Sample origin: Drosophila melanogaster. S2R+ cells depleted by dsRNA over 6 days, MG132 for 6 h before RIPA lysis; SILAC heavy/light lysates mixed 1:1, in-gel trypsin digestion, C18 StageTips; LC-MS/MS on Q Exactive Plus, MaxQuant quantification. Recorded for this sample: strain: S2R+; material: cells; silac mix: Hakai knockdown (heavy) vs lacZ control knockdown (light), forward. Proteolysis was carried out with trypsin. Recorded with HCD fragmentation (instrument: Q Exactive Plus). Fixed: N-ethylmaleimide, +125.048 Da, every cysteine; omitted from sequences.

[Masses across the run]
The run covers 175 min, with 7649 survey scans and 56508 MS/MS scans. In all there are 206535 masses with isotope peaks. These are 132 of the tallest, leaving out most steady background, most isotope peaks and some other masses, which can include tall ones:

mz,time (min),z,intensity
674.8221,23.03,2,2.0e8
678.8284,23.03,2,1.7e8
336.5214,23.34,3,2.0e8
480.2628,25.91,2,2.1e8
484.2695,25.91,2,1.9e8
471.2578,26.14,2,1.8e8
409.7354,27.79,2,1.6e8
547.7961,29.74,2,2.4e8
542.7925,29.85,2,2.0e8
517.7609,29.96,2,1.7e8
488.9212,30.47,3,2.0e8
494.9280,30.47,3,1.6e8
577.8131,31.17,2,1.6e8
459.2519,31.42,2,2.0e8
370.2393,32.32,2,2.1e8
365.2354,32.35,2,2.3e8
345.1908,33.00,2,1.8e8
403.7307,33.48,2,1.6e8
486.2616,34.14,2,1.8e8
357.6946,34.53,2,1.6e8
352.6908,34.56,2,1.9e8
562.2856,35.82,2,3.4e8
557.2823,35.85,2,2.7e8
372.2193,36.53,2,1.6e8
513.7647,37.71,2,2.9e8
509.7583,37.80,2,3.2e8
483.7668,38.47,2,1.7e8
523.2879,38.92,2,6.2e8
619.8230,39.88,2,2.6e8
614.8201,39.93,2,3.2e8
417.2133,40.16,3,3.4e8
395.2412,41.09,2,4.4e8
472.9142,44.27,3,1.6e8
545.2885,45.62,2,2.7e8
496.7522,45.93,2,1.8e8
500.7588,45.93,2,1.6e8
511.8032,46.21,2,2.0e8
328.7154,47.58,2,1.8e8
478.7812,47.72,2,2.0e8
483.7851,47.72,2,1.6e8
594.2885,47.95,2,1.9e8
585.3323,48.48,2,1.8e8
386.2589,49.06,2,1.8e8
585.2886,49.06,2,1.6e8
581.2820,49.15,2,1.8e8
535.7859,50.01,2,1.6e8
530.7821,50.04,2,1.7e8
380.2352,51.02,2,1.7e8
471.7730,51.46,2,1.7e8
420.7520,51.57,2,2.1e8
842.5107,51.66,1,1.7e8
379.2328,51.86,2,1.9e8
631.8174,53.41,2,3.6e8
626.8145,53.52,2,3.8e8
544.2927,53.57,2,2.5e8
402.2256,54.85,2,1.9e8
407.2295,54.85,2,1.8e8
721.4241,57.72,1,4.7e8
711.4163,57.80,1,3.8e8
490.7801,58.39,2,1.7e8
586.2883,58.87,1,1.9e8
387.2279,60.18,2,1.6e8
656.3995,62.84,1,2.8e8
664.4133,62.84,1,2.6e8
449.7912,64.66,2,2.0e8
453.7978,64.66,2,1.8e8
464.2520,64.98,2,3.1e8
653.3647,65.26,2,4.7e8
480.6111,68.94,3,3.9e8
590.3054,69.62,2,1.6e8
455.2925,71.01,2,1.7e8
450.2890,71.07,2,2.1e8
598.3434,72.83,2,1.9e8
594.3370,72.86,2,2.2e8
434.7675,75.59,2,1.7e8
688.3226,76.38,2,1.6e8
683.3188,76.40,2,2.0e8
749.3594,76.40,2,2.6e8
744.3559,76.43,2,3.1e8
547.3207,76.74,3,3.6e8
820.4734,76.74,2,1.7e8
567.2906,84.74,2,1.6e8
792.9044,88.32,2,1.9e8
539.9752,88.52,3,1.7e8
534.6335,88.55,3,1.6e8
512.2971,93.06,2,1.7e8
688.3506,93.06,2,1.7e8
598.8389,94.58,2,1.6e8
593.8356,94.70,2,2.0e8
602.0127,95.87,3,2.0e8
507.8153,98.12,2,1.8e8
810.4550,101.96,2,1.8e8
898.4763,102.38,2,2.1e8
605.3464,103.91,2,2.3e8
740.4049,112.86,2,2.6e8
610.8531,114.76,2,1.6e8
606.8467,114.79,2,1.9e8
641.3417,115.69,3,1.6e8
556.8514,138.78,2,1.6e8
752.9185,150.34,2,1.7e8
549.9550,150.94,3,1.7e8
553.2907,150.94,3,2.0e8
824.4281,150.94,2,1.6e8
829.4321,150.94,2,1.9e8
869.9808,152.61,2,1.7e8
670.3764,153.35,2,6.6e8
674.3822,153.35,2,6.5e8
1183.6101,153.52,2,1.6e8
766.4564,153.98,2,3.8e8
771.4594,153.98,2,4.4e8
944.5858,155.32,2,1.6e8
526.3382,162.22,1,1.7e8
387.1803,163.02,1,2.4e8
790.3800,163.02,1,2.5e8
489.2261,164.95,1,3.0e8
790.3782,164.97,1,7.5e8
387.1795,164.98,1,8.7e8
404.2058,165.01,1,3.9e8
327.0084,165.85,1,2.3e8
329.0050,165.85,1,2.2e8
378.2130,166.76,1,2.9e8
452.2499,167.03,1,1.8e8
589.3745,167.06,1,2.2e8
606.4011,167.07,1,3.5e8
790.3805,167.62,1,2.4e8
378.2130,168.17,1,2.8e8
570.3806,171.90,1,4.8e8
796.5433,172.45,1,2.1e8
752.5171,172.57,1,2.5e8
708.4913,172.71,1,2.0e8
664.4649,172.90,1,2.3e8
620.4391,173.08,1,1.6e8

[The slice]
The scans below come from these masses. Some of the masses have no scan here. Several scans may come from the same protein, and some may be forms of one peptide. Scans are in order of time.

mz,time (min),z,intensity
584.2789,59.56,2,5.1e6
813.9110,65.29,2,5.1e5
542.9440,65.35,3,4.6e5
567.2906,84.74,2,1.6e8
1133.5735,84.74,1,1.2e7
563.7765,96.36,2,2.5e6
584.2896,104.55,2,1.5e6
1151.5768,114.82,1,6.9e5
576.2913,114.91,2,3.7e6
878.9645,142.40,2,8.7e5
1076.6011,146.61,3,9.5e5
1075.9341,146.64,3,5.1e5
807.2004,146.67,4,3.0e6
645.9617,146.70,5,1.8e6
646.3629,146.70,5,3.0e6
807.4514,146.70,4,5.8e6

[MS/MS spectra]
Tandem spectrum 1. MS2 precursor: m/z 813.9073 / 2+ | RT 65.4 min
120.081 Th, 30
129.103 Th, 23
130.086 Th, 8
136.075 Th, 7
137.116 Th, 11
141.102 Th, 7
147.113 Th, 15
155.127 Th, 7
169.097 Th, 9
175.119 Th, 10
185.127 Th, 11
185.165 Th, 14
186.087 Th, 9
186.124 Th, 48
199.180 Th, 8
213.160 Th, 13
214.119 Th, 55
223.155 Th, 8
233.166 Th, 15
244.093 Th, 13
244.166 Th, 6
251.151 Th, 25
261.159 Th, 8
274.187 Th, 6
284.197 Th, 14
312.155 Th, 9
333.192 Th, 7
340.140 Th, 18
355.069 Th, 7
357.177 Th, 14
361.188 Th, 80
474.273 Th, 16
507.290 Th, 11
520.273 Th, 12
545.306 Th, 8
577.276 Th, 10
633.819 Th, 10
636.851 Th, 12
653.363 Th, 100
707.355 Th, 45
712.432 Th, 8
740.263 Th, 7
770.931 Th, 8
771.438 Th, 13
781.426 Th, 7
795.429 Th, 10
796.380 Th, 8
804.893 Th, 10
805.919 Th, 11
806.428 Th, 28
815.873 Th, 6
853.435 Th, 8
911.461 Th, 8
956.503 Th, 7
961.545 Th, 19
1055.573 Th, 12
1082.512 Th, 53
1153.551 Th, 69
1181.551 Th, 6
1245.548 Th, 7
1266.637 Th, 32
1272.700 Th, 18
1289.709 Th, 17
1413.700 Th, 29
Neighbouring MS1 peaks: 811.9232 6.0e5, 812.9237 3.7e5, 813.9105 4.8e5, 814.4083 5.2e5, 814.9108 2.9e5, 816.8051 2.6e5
Shortlist: {"NVFIAGDDFKSGQTK": "strong"}
Protein: Inositol-3-phosphate synthase (Inos, O97477)
Explained peaks:
mz,ion
147.11,y1
520.27,y5
795.43,y7
1082.51,y10
1153.55,y11
577.28,y11++
1266.64,y12
633.82,y12++
1413.70,y13
707.36,y13++
214.12,b2
361.19,b3
474.27,b4
545.31,b5
129.10,y1-H2O
130.09,y1-NH3
186.12,a2
333.19,a3
185.13,int. IA
186.09,int. GQ
233.17,int. FI-CO
244.09,int. AGD
261.16,int. FI
357.18,int. IAGD
120.08,F immonium

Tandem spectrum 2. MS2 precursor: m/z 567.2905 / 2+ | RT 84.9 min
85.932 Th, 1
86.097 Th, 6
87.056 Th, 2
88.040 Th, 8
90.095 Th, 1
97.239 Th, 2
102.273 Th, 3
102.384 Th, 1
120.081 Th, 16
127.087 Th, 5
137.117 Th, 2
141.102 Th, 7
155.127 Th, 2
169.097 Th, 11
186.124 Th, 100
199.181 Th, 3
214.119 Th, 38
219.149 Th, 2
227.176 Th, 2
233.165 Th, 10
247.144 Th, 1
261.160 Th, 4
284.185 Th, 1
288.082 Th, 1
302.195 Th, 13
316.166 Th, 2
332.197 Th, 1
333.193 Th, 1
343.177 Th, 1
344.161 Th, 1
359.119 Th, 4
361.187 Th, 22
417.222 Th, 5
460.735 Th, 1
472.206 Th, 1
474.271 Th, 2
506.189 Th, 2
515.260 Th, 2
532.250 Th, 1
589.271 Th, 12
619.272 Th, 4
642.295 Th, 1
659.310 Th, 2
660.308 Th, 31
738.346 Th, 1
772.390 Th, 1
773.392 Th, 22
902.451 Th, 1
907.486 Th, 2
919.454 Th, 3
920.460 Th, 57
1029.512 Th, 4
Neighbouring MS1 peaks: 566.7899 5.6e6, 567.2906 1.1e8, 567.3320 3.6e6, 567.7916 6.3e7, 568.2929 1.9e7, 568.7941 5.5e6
Against scan 1, the neutral mass is about 493.23 Da lighter. The peaks in common include scan 1's b2, b3 and b4. Shifted by that mass: scan 1's y7 to 302.20 (y2 here), y10 to 589.27 (y5 here), y11 to 660.31 (y6 here), y12 to 773.39 (y7 here), y13 to 920.46 (y8 here).
Shortlist: {"NVFIAGDDFK[Label:13C(6)15N(2)]": "very strong"}
Protein: Inositol-3-phosphate synthase (Inos, O97477)
Explained peaks:
mz,ion
155.13,y1
302.20,y2
417.22,y3
532.25,y4
589.27,y5
660.31,y6
773.39,y7
920.46,y8
460.74,y8++
214.12,b2
361.19,b3
474.27,b4
137.12,y1-H2O
284.19,y2-H2O
642.30,y6-H2O
902.45,y8-H2O
343.18,b3-H2O
344.16,b3-NH3
87.06,a1
186.12,a2
333.19,a3
219.15,int. VF-CO
233.17,int. FI-CO
247.14,int. VF
261.16,int. FI
288.08,int. GDD
332.20,int. FIA
359.12,int. AGDD
86.10,L/I immonium
88.04,D immonium
120.08,F immonium

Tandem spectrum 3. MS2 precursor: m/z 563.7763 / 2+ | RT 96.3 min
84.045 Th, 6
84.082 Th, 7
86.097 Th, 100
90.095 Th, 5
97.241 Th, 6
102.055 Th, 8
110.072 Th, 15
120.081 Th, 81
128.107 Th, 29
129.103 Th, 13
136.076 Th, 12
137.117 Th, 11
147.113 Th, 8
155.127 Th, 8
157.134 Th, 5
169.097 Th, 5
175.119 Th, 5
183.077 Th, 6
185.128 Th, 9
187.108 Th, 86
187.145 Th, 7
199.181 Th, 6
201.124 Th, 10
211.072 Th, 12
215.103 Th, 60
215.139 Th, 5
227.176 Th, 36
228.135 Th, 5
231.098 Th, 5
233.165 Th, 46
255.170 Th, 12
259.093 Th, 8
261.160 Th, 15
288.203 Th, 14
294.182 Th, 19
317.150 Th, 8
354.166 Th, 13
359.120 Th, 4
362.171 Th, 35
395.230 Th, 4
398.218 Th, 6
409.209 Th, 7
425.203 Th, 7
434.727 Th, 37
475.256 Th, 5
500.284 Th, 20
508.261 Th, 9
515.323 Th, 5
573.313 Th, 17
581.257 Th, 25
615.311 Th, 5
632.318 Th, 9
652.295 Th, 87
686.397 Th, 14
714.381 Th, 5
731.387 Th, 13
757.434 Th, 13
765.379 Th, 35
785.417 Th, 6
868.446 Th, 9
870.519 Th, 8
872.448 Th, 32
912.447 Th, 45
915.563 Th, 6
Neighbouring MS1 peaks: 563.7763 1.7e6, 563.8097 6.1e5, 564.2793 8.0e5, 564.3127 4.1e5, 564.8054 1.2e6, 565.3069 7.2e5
Shortlist: {"N[Deamidated]VFIAGDDFK": "very strong"}
Protein: Inositol-3-phosphate synthase (Inos, O97477)
Explained peaks:
mz,ion
147.11,y1
294.18,y2
409.21,y3
581.26,y5
652.30,y6
765.38,y7
912.45,y8
215.10,b2
362.17,b3
475.26,b4
129.10,y1-H2O
187.11,a2
157.13,int. IA-CO
185.13,int. IA
233.17,int. FI-CO
261.16,int. FI
359.12,int. AGDD
84.08,K-NH3 immonium
86.10,L/I immonium
120.08,F immonium

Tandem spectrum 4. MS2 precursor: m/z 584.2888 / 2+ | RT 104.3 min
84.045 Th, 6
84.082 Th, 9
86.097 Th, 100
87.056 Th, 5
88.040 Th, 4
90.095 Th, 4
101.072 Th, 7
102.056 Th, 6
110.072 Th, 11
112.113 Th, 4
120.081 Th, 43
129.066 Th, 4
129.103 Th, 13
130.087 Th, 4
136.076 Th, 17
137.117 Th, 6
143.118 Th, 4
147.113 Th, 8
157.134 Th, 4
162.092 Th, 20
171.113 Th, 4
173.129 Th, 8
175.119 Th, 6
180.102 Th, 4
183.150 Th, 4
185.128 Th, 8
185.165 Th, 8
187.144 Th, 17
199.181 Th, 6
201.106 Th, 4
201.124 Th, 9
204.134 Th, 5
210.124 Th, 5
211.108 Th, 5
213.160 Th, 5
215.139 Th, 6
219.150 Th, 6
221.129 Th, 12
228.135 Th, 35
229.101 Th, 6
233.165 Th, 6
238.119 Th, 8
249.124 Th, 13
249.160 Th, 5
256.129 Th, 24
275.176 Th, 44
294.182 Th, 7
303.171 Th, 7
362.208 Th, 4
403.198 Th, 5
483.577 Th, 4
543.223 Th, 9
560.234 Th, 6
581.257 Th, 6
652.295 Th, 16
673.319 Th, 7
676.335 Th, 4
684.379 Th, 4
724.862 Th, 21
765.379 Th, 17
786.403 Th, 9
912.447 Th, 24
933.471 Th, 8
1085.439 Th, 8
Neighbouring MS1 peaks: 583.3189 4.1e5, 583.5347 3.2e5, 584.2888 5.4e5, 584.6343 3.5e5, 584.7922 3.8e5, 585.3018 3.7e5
Relative to scan 3, this peptide measures about 41.03 Da heavier. The peaks in common include that scan's y1, y2, y5, y6, y7 and y8. Shifted by that mass: that scan's b2 to 256.13, b3 to 403.20.
Shortlist: {"[Acetyl]-NVFIAGDDFK": "moderate"}
Protein: Inositol-3-phosphate synthase (Inos, O97477), if the peptide is right
Explained peaks:
mz,ion
147.11,y1
294.18,y2
581.26,y5
652.30,y6
765.38,y7
912.45,y8
256.13,b2
403.20,b3
129.10,y1-H2O
130.09,y1-NH3
238.12,b2-H2O
129.07,a1
228.14,a2
157.13,int. IA-CO
185.13,int. IA
84.08,K-NH3 immonium
86.10,L/I immonium
87.06,N immonium
88.04,D immonium
120.08,F immonium

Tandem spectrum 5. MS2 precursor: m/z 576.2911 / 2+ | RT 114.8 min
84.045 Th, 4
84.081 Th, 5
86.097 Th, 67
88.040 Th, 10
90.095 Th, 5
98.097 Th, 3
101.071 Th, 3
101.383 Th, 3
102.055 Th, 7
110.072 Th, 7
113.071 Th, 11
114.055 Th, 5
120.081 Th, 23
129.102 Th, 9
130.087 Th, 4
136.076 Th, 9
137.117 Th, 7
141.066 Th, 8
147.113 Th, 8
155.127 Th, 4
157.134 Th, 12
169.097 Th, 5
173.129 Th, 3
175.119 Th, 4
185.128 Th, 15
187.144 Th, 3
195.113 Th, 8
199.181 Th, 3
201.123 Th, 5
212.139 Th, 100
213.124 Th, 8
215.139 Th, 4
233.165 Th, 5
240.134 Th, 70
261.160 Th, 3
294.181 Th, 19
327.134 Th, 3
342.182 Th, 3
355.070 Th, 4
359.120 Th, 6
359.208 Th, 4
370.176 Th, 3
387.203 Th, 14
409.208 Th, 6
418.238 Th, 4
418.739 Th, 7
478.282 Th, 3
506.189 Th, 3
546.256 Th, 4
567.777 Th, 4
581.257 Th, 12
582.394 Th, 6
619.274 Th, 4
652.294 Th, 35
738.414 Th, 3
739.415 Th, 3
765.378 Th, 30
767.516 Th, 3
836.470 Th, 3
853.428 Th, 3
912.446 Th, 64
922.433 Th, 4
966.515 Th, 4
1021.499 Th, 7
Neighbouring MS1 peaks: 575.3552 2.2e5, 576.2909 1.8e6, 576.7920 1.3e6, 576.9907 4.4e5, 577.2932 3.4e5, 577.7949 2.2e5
Against scan 3, this peptide measures about 25.03 Da heavier. The peaks in common include that scan's y1, y2, y3, y5, y6, y7 and y8. Shifted by that mass: scan 3's b2 to 240.13, b3 to 387.20.
Shortlist: {"[Delta:H(2)C(2)]-NVFIAGDDFK": "strong"}
Protein: Inositol-3-phosphate synthase (Inos, O97477)
Explained peaks:
mz,ion
147.11,y1
294.18,y2
409.21,y3
581.26,y5
652.29,y6
765.38,y7
912.45,y8
141.07,b1
240.13,b2
387.20,b3
129.10,y1-H2O
130.09,y1-NH3
370.18,b3-NH3
113.07,a1
212.14,a2
359.21,a3
567.78,precursor-NH3++
157.13,int. IA-CO
185.13,int. IA
233.17,int. FI-CO
261.16,int. FI
359.12,int. AGDD
84.08,K-NH3 immonium
86.10,L/I immonium
88.04,D immonium
120.08,F immonium

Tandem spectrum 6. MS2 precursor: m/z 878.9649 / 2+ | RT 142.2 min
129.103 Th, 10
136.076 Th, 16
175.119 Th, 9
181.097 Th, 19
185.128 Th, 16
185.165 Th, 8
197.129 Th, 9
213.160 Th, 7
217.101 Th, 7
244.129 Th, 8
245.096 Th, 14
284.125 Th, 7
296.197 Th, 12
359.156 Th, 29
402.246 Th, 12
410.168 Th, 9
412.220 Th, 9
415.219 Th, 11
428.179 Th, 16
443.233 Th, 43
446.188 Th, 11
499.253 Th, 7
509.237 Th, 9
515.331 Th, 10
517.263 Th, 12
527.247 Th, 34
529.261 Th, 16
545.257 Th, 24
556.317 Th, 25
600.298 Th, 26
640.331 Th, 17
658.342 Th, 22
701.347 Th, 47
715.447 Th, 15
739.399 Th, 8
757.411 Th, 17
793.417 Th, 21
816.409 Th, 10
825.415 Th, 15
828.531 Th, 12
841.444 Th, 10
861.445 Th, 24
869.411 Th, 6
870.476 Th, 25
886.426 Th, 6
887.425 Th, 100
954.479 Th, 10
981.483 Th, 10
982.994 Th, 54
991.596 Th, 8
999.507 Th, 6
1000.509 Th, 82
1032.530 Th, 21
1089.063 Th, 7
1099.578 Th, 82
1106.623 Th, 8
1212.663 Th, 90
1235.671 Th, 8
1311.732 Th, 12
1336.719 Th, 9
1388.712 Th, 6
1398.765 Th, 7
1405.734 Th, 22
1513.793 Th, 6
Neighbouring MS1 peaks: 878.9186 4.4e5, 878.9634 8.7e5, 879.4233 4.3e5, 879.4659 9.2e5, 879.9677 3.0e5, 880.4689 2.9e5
Shortlist: {"SGVDSVIVLWTANTER[Label:13C(6)15N(4)]": "very strong"}
Protein: Inositol-3-phosphate synthase (Inos, O97477)
Explained peaks:
mz,ion
185.13,y1
415.22,y3
529.26,y4
600.30,y5
701.35,y6
887.43,y7
1000.51,y8
1099.58,y9
1212.66,y10
1311.73,y11
1398.77,y12
1513.79,y13
244.13,b3
359.16,b4
446.19,b5
545.26,b6
658.34,b7
757.41,b8
869.41,y7-H2O
428.18,b5-H2O
527.25,b6-H2O
640.33,b7-H2O
739.40,b8-H2O
517.26,a6
185.17,int. VI-CO
213.16,int. VI

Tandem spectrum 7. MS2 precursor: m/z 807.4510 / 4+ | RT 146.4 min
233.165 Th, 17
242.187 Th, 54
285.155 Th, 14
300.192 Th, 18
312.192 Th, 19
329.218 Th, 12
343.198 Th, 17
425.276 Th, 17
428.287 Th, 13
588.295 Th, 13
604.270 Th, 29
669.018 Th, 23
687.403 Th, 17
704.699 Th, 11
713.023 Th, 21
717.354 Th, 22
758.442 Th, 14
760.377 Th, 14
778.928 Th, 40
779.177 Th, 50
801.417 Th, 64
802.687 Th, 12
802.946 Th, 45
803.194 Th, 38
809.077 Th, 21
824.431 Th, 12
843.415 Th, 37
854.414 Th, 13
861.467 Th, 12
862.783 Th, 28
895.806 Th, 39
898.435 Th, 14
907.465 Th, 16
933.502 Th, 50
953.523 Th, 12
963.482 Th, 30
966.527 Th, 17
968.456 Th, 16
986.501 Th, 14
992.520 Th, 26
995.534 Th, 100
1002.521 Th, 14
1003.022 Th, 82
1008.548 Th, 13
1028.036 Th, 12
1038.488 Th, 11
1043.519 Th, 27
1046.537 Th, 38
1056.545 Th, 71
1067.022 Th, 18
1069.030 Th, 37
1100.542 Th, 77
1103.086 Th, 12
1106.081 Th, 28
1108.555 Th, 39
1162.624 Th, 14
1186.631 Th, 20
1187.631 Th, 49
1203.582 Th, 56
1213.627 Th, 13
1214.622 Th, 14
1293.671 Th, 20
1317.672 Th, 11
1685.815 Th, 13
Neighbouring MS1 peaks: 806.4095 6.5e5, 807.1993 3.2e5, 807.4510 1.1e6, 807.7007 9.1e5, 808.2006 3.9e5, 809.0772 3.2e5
Shortlist: {"IKSVLVDFLVGAGIKPVSIASYNHLGNNDGK with an M+1 precursor": "very strong"}
Protein: Inositol-3-phosphate synthase (Inos, O97477)
Explained peaks:
mz,ion
604.27,y6
717.35,y7
854.41,y8
968.46,y9
1685.82,y16
843.42,y16++
907.47,y17++
992.52,y19++
1028.04,y20++
1056.55,y21++
704.70,y21+++
1106.08,y22++
1162.62,y23++
1293.67,y25++
862.78,y25+++
895.81,y26+++
933.50,y27+++
966.53,y28+++
995.53,y29+++
778.93,y30++++
242.19,b2
329.22,b3
428.29,b4
312.19,b3-NH3
802.69,precursor-H2O++++
802.95,precursor-NH3++++
285.16,int. LGN
300.19,int. SVL
779.18,y30++++ iso1
803.19,precursor-NH3++++ iso1

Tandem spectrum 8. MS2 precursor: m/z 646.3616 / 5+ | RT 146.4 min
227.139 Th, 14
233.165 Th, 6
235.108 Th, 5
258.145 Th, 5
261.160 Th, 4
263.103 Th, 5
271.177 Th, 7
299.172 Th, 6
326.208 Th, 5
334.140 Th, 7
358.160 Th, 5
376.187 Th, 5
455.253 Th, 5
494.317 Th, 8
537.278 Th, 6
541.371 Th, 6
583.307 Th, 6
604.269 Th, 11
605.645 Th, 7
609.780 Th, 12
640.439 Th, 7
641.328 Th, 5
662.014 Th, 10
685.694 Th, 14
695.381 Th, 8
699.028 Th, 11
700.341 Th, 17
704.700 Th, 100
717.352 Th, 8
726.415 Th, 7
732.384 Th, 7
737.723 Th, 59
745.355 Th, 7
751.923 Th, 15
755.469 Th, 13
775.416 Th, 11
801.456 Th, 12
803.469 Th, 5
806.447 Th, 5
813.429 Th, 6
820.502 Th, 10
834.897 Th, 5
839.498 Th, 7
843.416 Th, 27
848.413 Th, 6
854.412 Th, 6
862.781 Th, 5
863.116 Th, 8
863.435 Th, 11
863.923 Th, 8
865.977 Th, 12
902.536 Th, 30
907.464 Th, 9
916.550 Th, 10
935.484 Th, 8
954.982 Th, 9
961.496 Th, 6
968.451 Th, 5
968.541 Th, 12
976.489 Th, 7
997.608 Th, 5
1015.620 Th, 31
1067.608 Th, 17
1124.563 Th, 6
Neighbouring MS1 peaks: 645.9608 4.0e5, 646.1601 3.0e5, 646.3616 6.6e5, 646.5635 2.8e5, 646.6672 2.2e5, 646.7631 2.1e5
Shortlist: {"IKSVLVDFLVGAGIKPVSIASYNHLGNNDGK with an M+2 precursor": "very strong"}
Protein: Inositol-3-phosphate synthase (Inos, O97477)
Explained peaks:
mz,ion
604.27,y6
717.35,y7
854.41,y8
968.45,y9
609.78,y11++
745.36,y14++
843.42,y16++
907.46,y17++
662.01,y19+++
685.69,y20+++
704.70,y21+++
737.72,y22+++
775.42,y23+++
862.78,y25+++
541.37,b5
640.44,b6
755.47,b7
902.54,b8
1015.62,b9
834.90,y16-NH3++
997.61,b9-H2O
233.17,int. FL-CO
235.11,int. DF-CO
261.16,int. FL
263.10,int. DF
299.17,int. GAGI
376.19,int. DFL
863.12,y25+++ iso1

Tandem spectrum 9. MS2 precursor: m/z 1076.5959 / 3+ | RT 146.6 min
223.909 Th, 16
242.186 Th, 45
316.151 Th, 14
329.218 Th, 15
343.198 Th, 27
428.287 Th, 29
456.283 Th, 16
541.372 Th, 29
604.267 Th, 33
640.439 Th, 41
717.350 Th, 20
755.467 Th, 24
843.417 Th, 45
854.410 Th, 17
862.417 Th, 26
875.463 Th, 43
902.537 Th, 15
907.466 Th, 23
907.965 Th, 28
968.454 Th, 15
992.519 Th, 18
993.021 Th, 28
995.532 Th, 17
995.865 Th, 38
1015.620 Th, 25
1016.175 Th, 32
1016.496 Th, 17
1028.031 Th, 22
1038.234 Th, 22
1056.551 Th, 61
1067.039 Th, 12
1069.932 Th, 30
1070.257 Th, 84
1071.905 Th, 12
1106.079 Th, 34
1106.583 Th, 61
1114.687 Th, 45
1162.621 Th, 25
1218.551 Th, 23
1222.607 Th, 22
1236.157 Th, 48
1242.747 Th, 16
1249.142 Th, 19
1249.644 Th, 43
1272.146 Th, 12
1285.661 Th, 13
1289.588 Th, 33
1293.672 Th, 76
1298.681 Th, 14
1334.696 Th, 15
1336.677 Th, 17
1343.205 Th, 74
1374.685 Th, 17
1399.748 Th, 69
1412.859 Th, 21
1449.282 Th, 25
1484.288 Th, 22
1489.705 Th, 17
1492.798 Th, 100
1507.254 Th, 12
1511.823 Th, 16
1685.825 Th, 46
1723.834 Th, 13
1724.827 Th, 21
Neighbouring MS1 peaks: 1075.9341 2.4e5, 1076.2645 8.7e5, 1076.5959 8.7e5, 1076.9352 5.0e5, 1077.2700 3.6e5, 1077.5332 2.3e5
Shortlist: {"IKSVLVDFLVGAGIKPVSIASYNHLGNNDGK with an M+2 precursor": "very strong"}
Protein: Inositol-3-phosphate synthase (Inos, O97477)
Explained peaks:
mz,ion
604.27,y6
717.35,y7
854.41,y8
968.45,y9
1218.55,y11
1289.59,y12
1489.71,y14
1685.83,y16
843.42,y16++
907.47,y17++
992.52,y19++
1028.03,y20++
1056.55,y21++
1106.08,y22++
1162.62,y23++
1236.16,y24++
1293.67,y25++
1343.21,y26++
1399.75,y27++
1449.28,y28++
1492.80,y29++
995.53,y29+++
1038.23,y30+++
242.19,b2
329.22,b3
428.29,b4
541.37,b5
640.44,b6
755.47,b7
902.54,b8
1015.62,b9
1114.69,b10
1242.75,b12
1412.86,b14
1511.82,b29++
1334.70,y26-NH3++
1484.29,y29-NH3++
1069.93,precursor-H2O+++
1070.26,precursor-NH3+++
907.97,y17++ iso1
993.02,y19++ iso1
995.87,y29+++ iso1
1106.58,y22++ iso1

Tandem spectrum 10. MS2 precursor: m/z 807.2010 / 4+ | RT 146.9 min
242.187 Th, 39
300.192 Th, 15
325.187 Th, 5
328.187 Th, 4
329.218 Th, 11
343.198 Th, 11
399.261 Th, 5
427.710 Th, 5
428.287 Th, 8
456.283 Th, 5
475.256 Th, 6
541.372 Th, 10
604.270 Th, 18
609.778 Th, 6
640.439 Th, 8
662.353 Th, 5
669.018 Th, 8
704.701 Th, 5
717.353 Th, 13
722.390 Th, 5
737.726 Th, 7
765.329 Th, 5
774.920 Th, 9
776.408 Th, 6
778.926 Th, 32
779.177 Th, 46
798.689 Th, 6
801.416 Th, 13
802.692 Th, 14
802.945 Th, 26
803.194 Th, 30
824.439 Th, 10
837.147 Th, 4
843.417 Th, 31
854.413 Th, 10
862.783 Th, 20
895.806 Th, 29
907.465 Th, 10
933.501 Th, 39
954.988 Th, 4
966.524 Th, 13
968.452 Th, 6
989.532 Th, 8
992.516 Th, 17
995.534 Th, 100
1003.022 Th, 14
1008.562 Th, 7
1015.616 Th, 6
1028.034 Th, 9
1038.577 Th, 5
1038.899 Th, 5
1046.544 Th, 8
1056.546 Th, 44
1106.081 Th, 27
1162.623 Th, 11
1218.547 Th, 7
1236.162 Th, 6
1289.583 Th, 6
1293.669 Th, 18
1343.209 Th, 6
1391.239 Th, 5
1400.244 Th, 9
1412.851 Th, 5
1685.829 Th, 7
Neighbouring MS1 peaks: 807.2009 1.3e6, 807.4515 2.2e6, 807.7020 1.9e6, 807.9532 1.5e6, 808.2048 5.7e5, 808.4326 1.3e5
Shortlist: {"IKSVLVDFLVGAGIKPVSIASYNHLGNNDGK": "very strong"}
Protein: Inositol-3-phosphate synthase (Inos, O97477)
Explained peaks:
mz,ion
604.27,y6
717.35,y7
854.41,y8
427.71,y8++
968.45,y9
1218.55,y11
609.78,y11++
1289.58,y12
1685.83,y16
843.42,y16++
907.47,y17++
992.52,y19++
1028.03,y20++
1056.55,y21++
704.70,y21+++
1106.08,y22++
737.73,y22+++
1162.62,y23++
1236.16,y24++
824.44,y24+++
1293.67,y25++
862.78,y25+++
1343.21,y26++
895.81,y26+++
933.50,y27+++
966.52,y28+++
995.53,y29+++
778.93,y30++++
242.19,b2
329.22,b3
428.29,b4
541.37,b5
640.44,b6
1015.62,b9
1412.85,b14
837.15,b24+++
1391.24,y27-NH3++
802.69,precursor-H2O++++
802.95,precursor-NH3++++
300.19,int. SVL
328.19,int. LVD
399.26,int. SVLV
475.26,int. LVDF
779.18,y30++++ iso1
803.19,precursor-NH3++++ iso1

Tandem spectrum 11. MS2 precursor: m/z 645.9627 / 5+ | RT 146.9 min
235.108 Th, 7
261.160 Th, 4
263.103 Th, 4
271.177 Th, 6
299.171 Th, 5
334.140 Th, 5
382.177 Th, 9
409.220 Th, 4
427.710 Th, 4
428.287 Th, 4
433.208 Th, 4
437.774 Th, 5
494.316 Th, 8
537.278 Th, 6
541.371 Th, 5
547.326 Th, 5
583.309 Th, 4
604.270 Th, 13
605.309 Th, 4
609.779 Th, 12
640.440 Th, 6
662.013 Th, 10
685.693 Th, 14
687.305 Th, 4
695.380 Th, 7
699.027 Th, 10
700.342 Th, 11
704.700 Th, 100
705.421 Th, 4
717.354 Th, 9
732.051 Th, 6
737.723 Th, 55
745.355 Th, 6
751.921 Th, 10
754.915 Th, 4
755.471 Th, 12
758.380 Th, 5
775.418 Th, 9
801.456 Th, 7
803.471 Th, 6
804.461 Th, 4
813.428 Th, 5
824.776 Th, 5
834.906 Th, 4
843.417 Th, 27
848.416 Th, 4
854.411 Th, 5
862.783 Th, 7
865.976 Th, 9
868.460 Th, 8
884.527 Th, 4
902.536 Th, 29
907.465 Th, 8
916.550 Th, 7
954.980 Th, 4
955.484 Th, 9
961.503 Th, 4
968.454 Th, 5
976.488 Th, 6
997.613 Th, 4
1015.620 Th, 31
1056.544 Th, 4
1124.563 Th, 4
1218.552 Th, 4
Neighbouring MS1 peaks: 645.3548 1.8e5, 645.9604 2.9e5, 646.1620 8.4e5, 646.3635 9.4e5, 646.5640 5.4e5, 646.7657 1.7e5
The same neutral mass as scan 10, in a different charge state and at about the same time. Recurring here: that scan's y11, y11++, y16++, y17++, y21++, y21+++, y22+++ and y25+++.
Shortlist: {"IKSVLVDFLVGAGIKPVSIASYNHLGNNDGK": "very strong"}
Protein: Inositol-3-phosphate synthase (Inos, O97477)
Explained peaks:
mz,ion
433.21,y4
604.27,y6
717.35,y7
854.41,y8
427.71,y8++
968.45,y9
1218.55,y11
609.78,y11++
745.36,y14++
843.42,y16++
907.47,y17++
605.31,y17+++
662.01,y19+++
685.69,y20+++
1056.54,y21++
704.70,y21+++
737.72,y22+++
775.42,y23+++
862.78,y25+++
428.29,b4
541.37,b5
640.44,b6
755.47,b7
902.54,b8
1015.62,b9
834.91,y16-NH3++
884.53,b8-H2O
997.61,b9-H2O
235.11,int. DF-CO
261.16,int. FL
263.10,int. DF
299.17,int. GAGI

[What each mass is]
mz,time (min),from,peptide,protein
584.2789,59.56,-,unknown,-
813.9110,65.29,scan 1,NVFIAGDDFKSGQTK,Inos
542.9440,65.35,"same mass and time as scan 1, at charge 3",NVFIAGDDFKSGQTK,Inos
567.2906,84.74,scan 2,NVFIAGDDFK[Label:13C(6)15N(2)],Inos
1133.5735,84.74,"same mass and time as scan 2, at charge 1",NVFIAGDDFK[Label:13C(6)15N(2)],Inos
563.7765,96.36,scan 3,N[Deamidated]VFIAGDDFK,Inos
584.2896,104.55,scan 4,[Acetyl]-NVFIAGDDFK (uncertain),"Inos, if the peptide is right"
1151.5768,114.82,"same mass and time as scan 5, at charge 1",[Delta:H(2)C(2)]-NVFIAGDDFK,Inos
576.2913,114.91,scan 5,[Delta:H(2)C(2)]-NVFIAGDDFK,Inos
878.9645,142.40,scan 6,SGVDSVIVLWTANTER[Label:13C(6)15N(4)],Inos
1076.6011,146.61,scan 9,IKSVLVDFLVGAGIKPVSIASYNHLGNNDGK with an M+2 precursor,Inos
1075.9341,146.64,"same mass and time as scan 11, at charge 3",IKSVLVDFLVGAGIKPVSIASYNHLGNNDGK,Inos
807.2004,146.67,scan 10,IKSVLVDFLVGAGIKPVSIASYNHLGNNDGK,Inos
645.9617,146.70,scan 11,IKSVLVDFLVGAGIKPVSIASYNHLGNNDGK,Inos
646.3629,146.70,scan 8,IKSVLVDFLVGAGIKPVSIASYNHLGNNDGK with an M+2 precursor,Inos
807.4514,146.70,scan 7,IKSVLVDFLVGAGIKPVSIASYNHLGNNDGK with an M+1 precursor,Inos

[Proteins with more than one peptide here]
- Scans 1, 2, 3, 5, 6, 7, 8, 9, 10 and 11: 4 peptides of Inositol-3-phosphate synthase (Inos, O97477). These scans cover residues 221-236 and 300-345 of its 565 residues. Scan 4 may belong here too.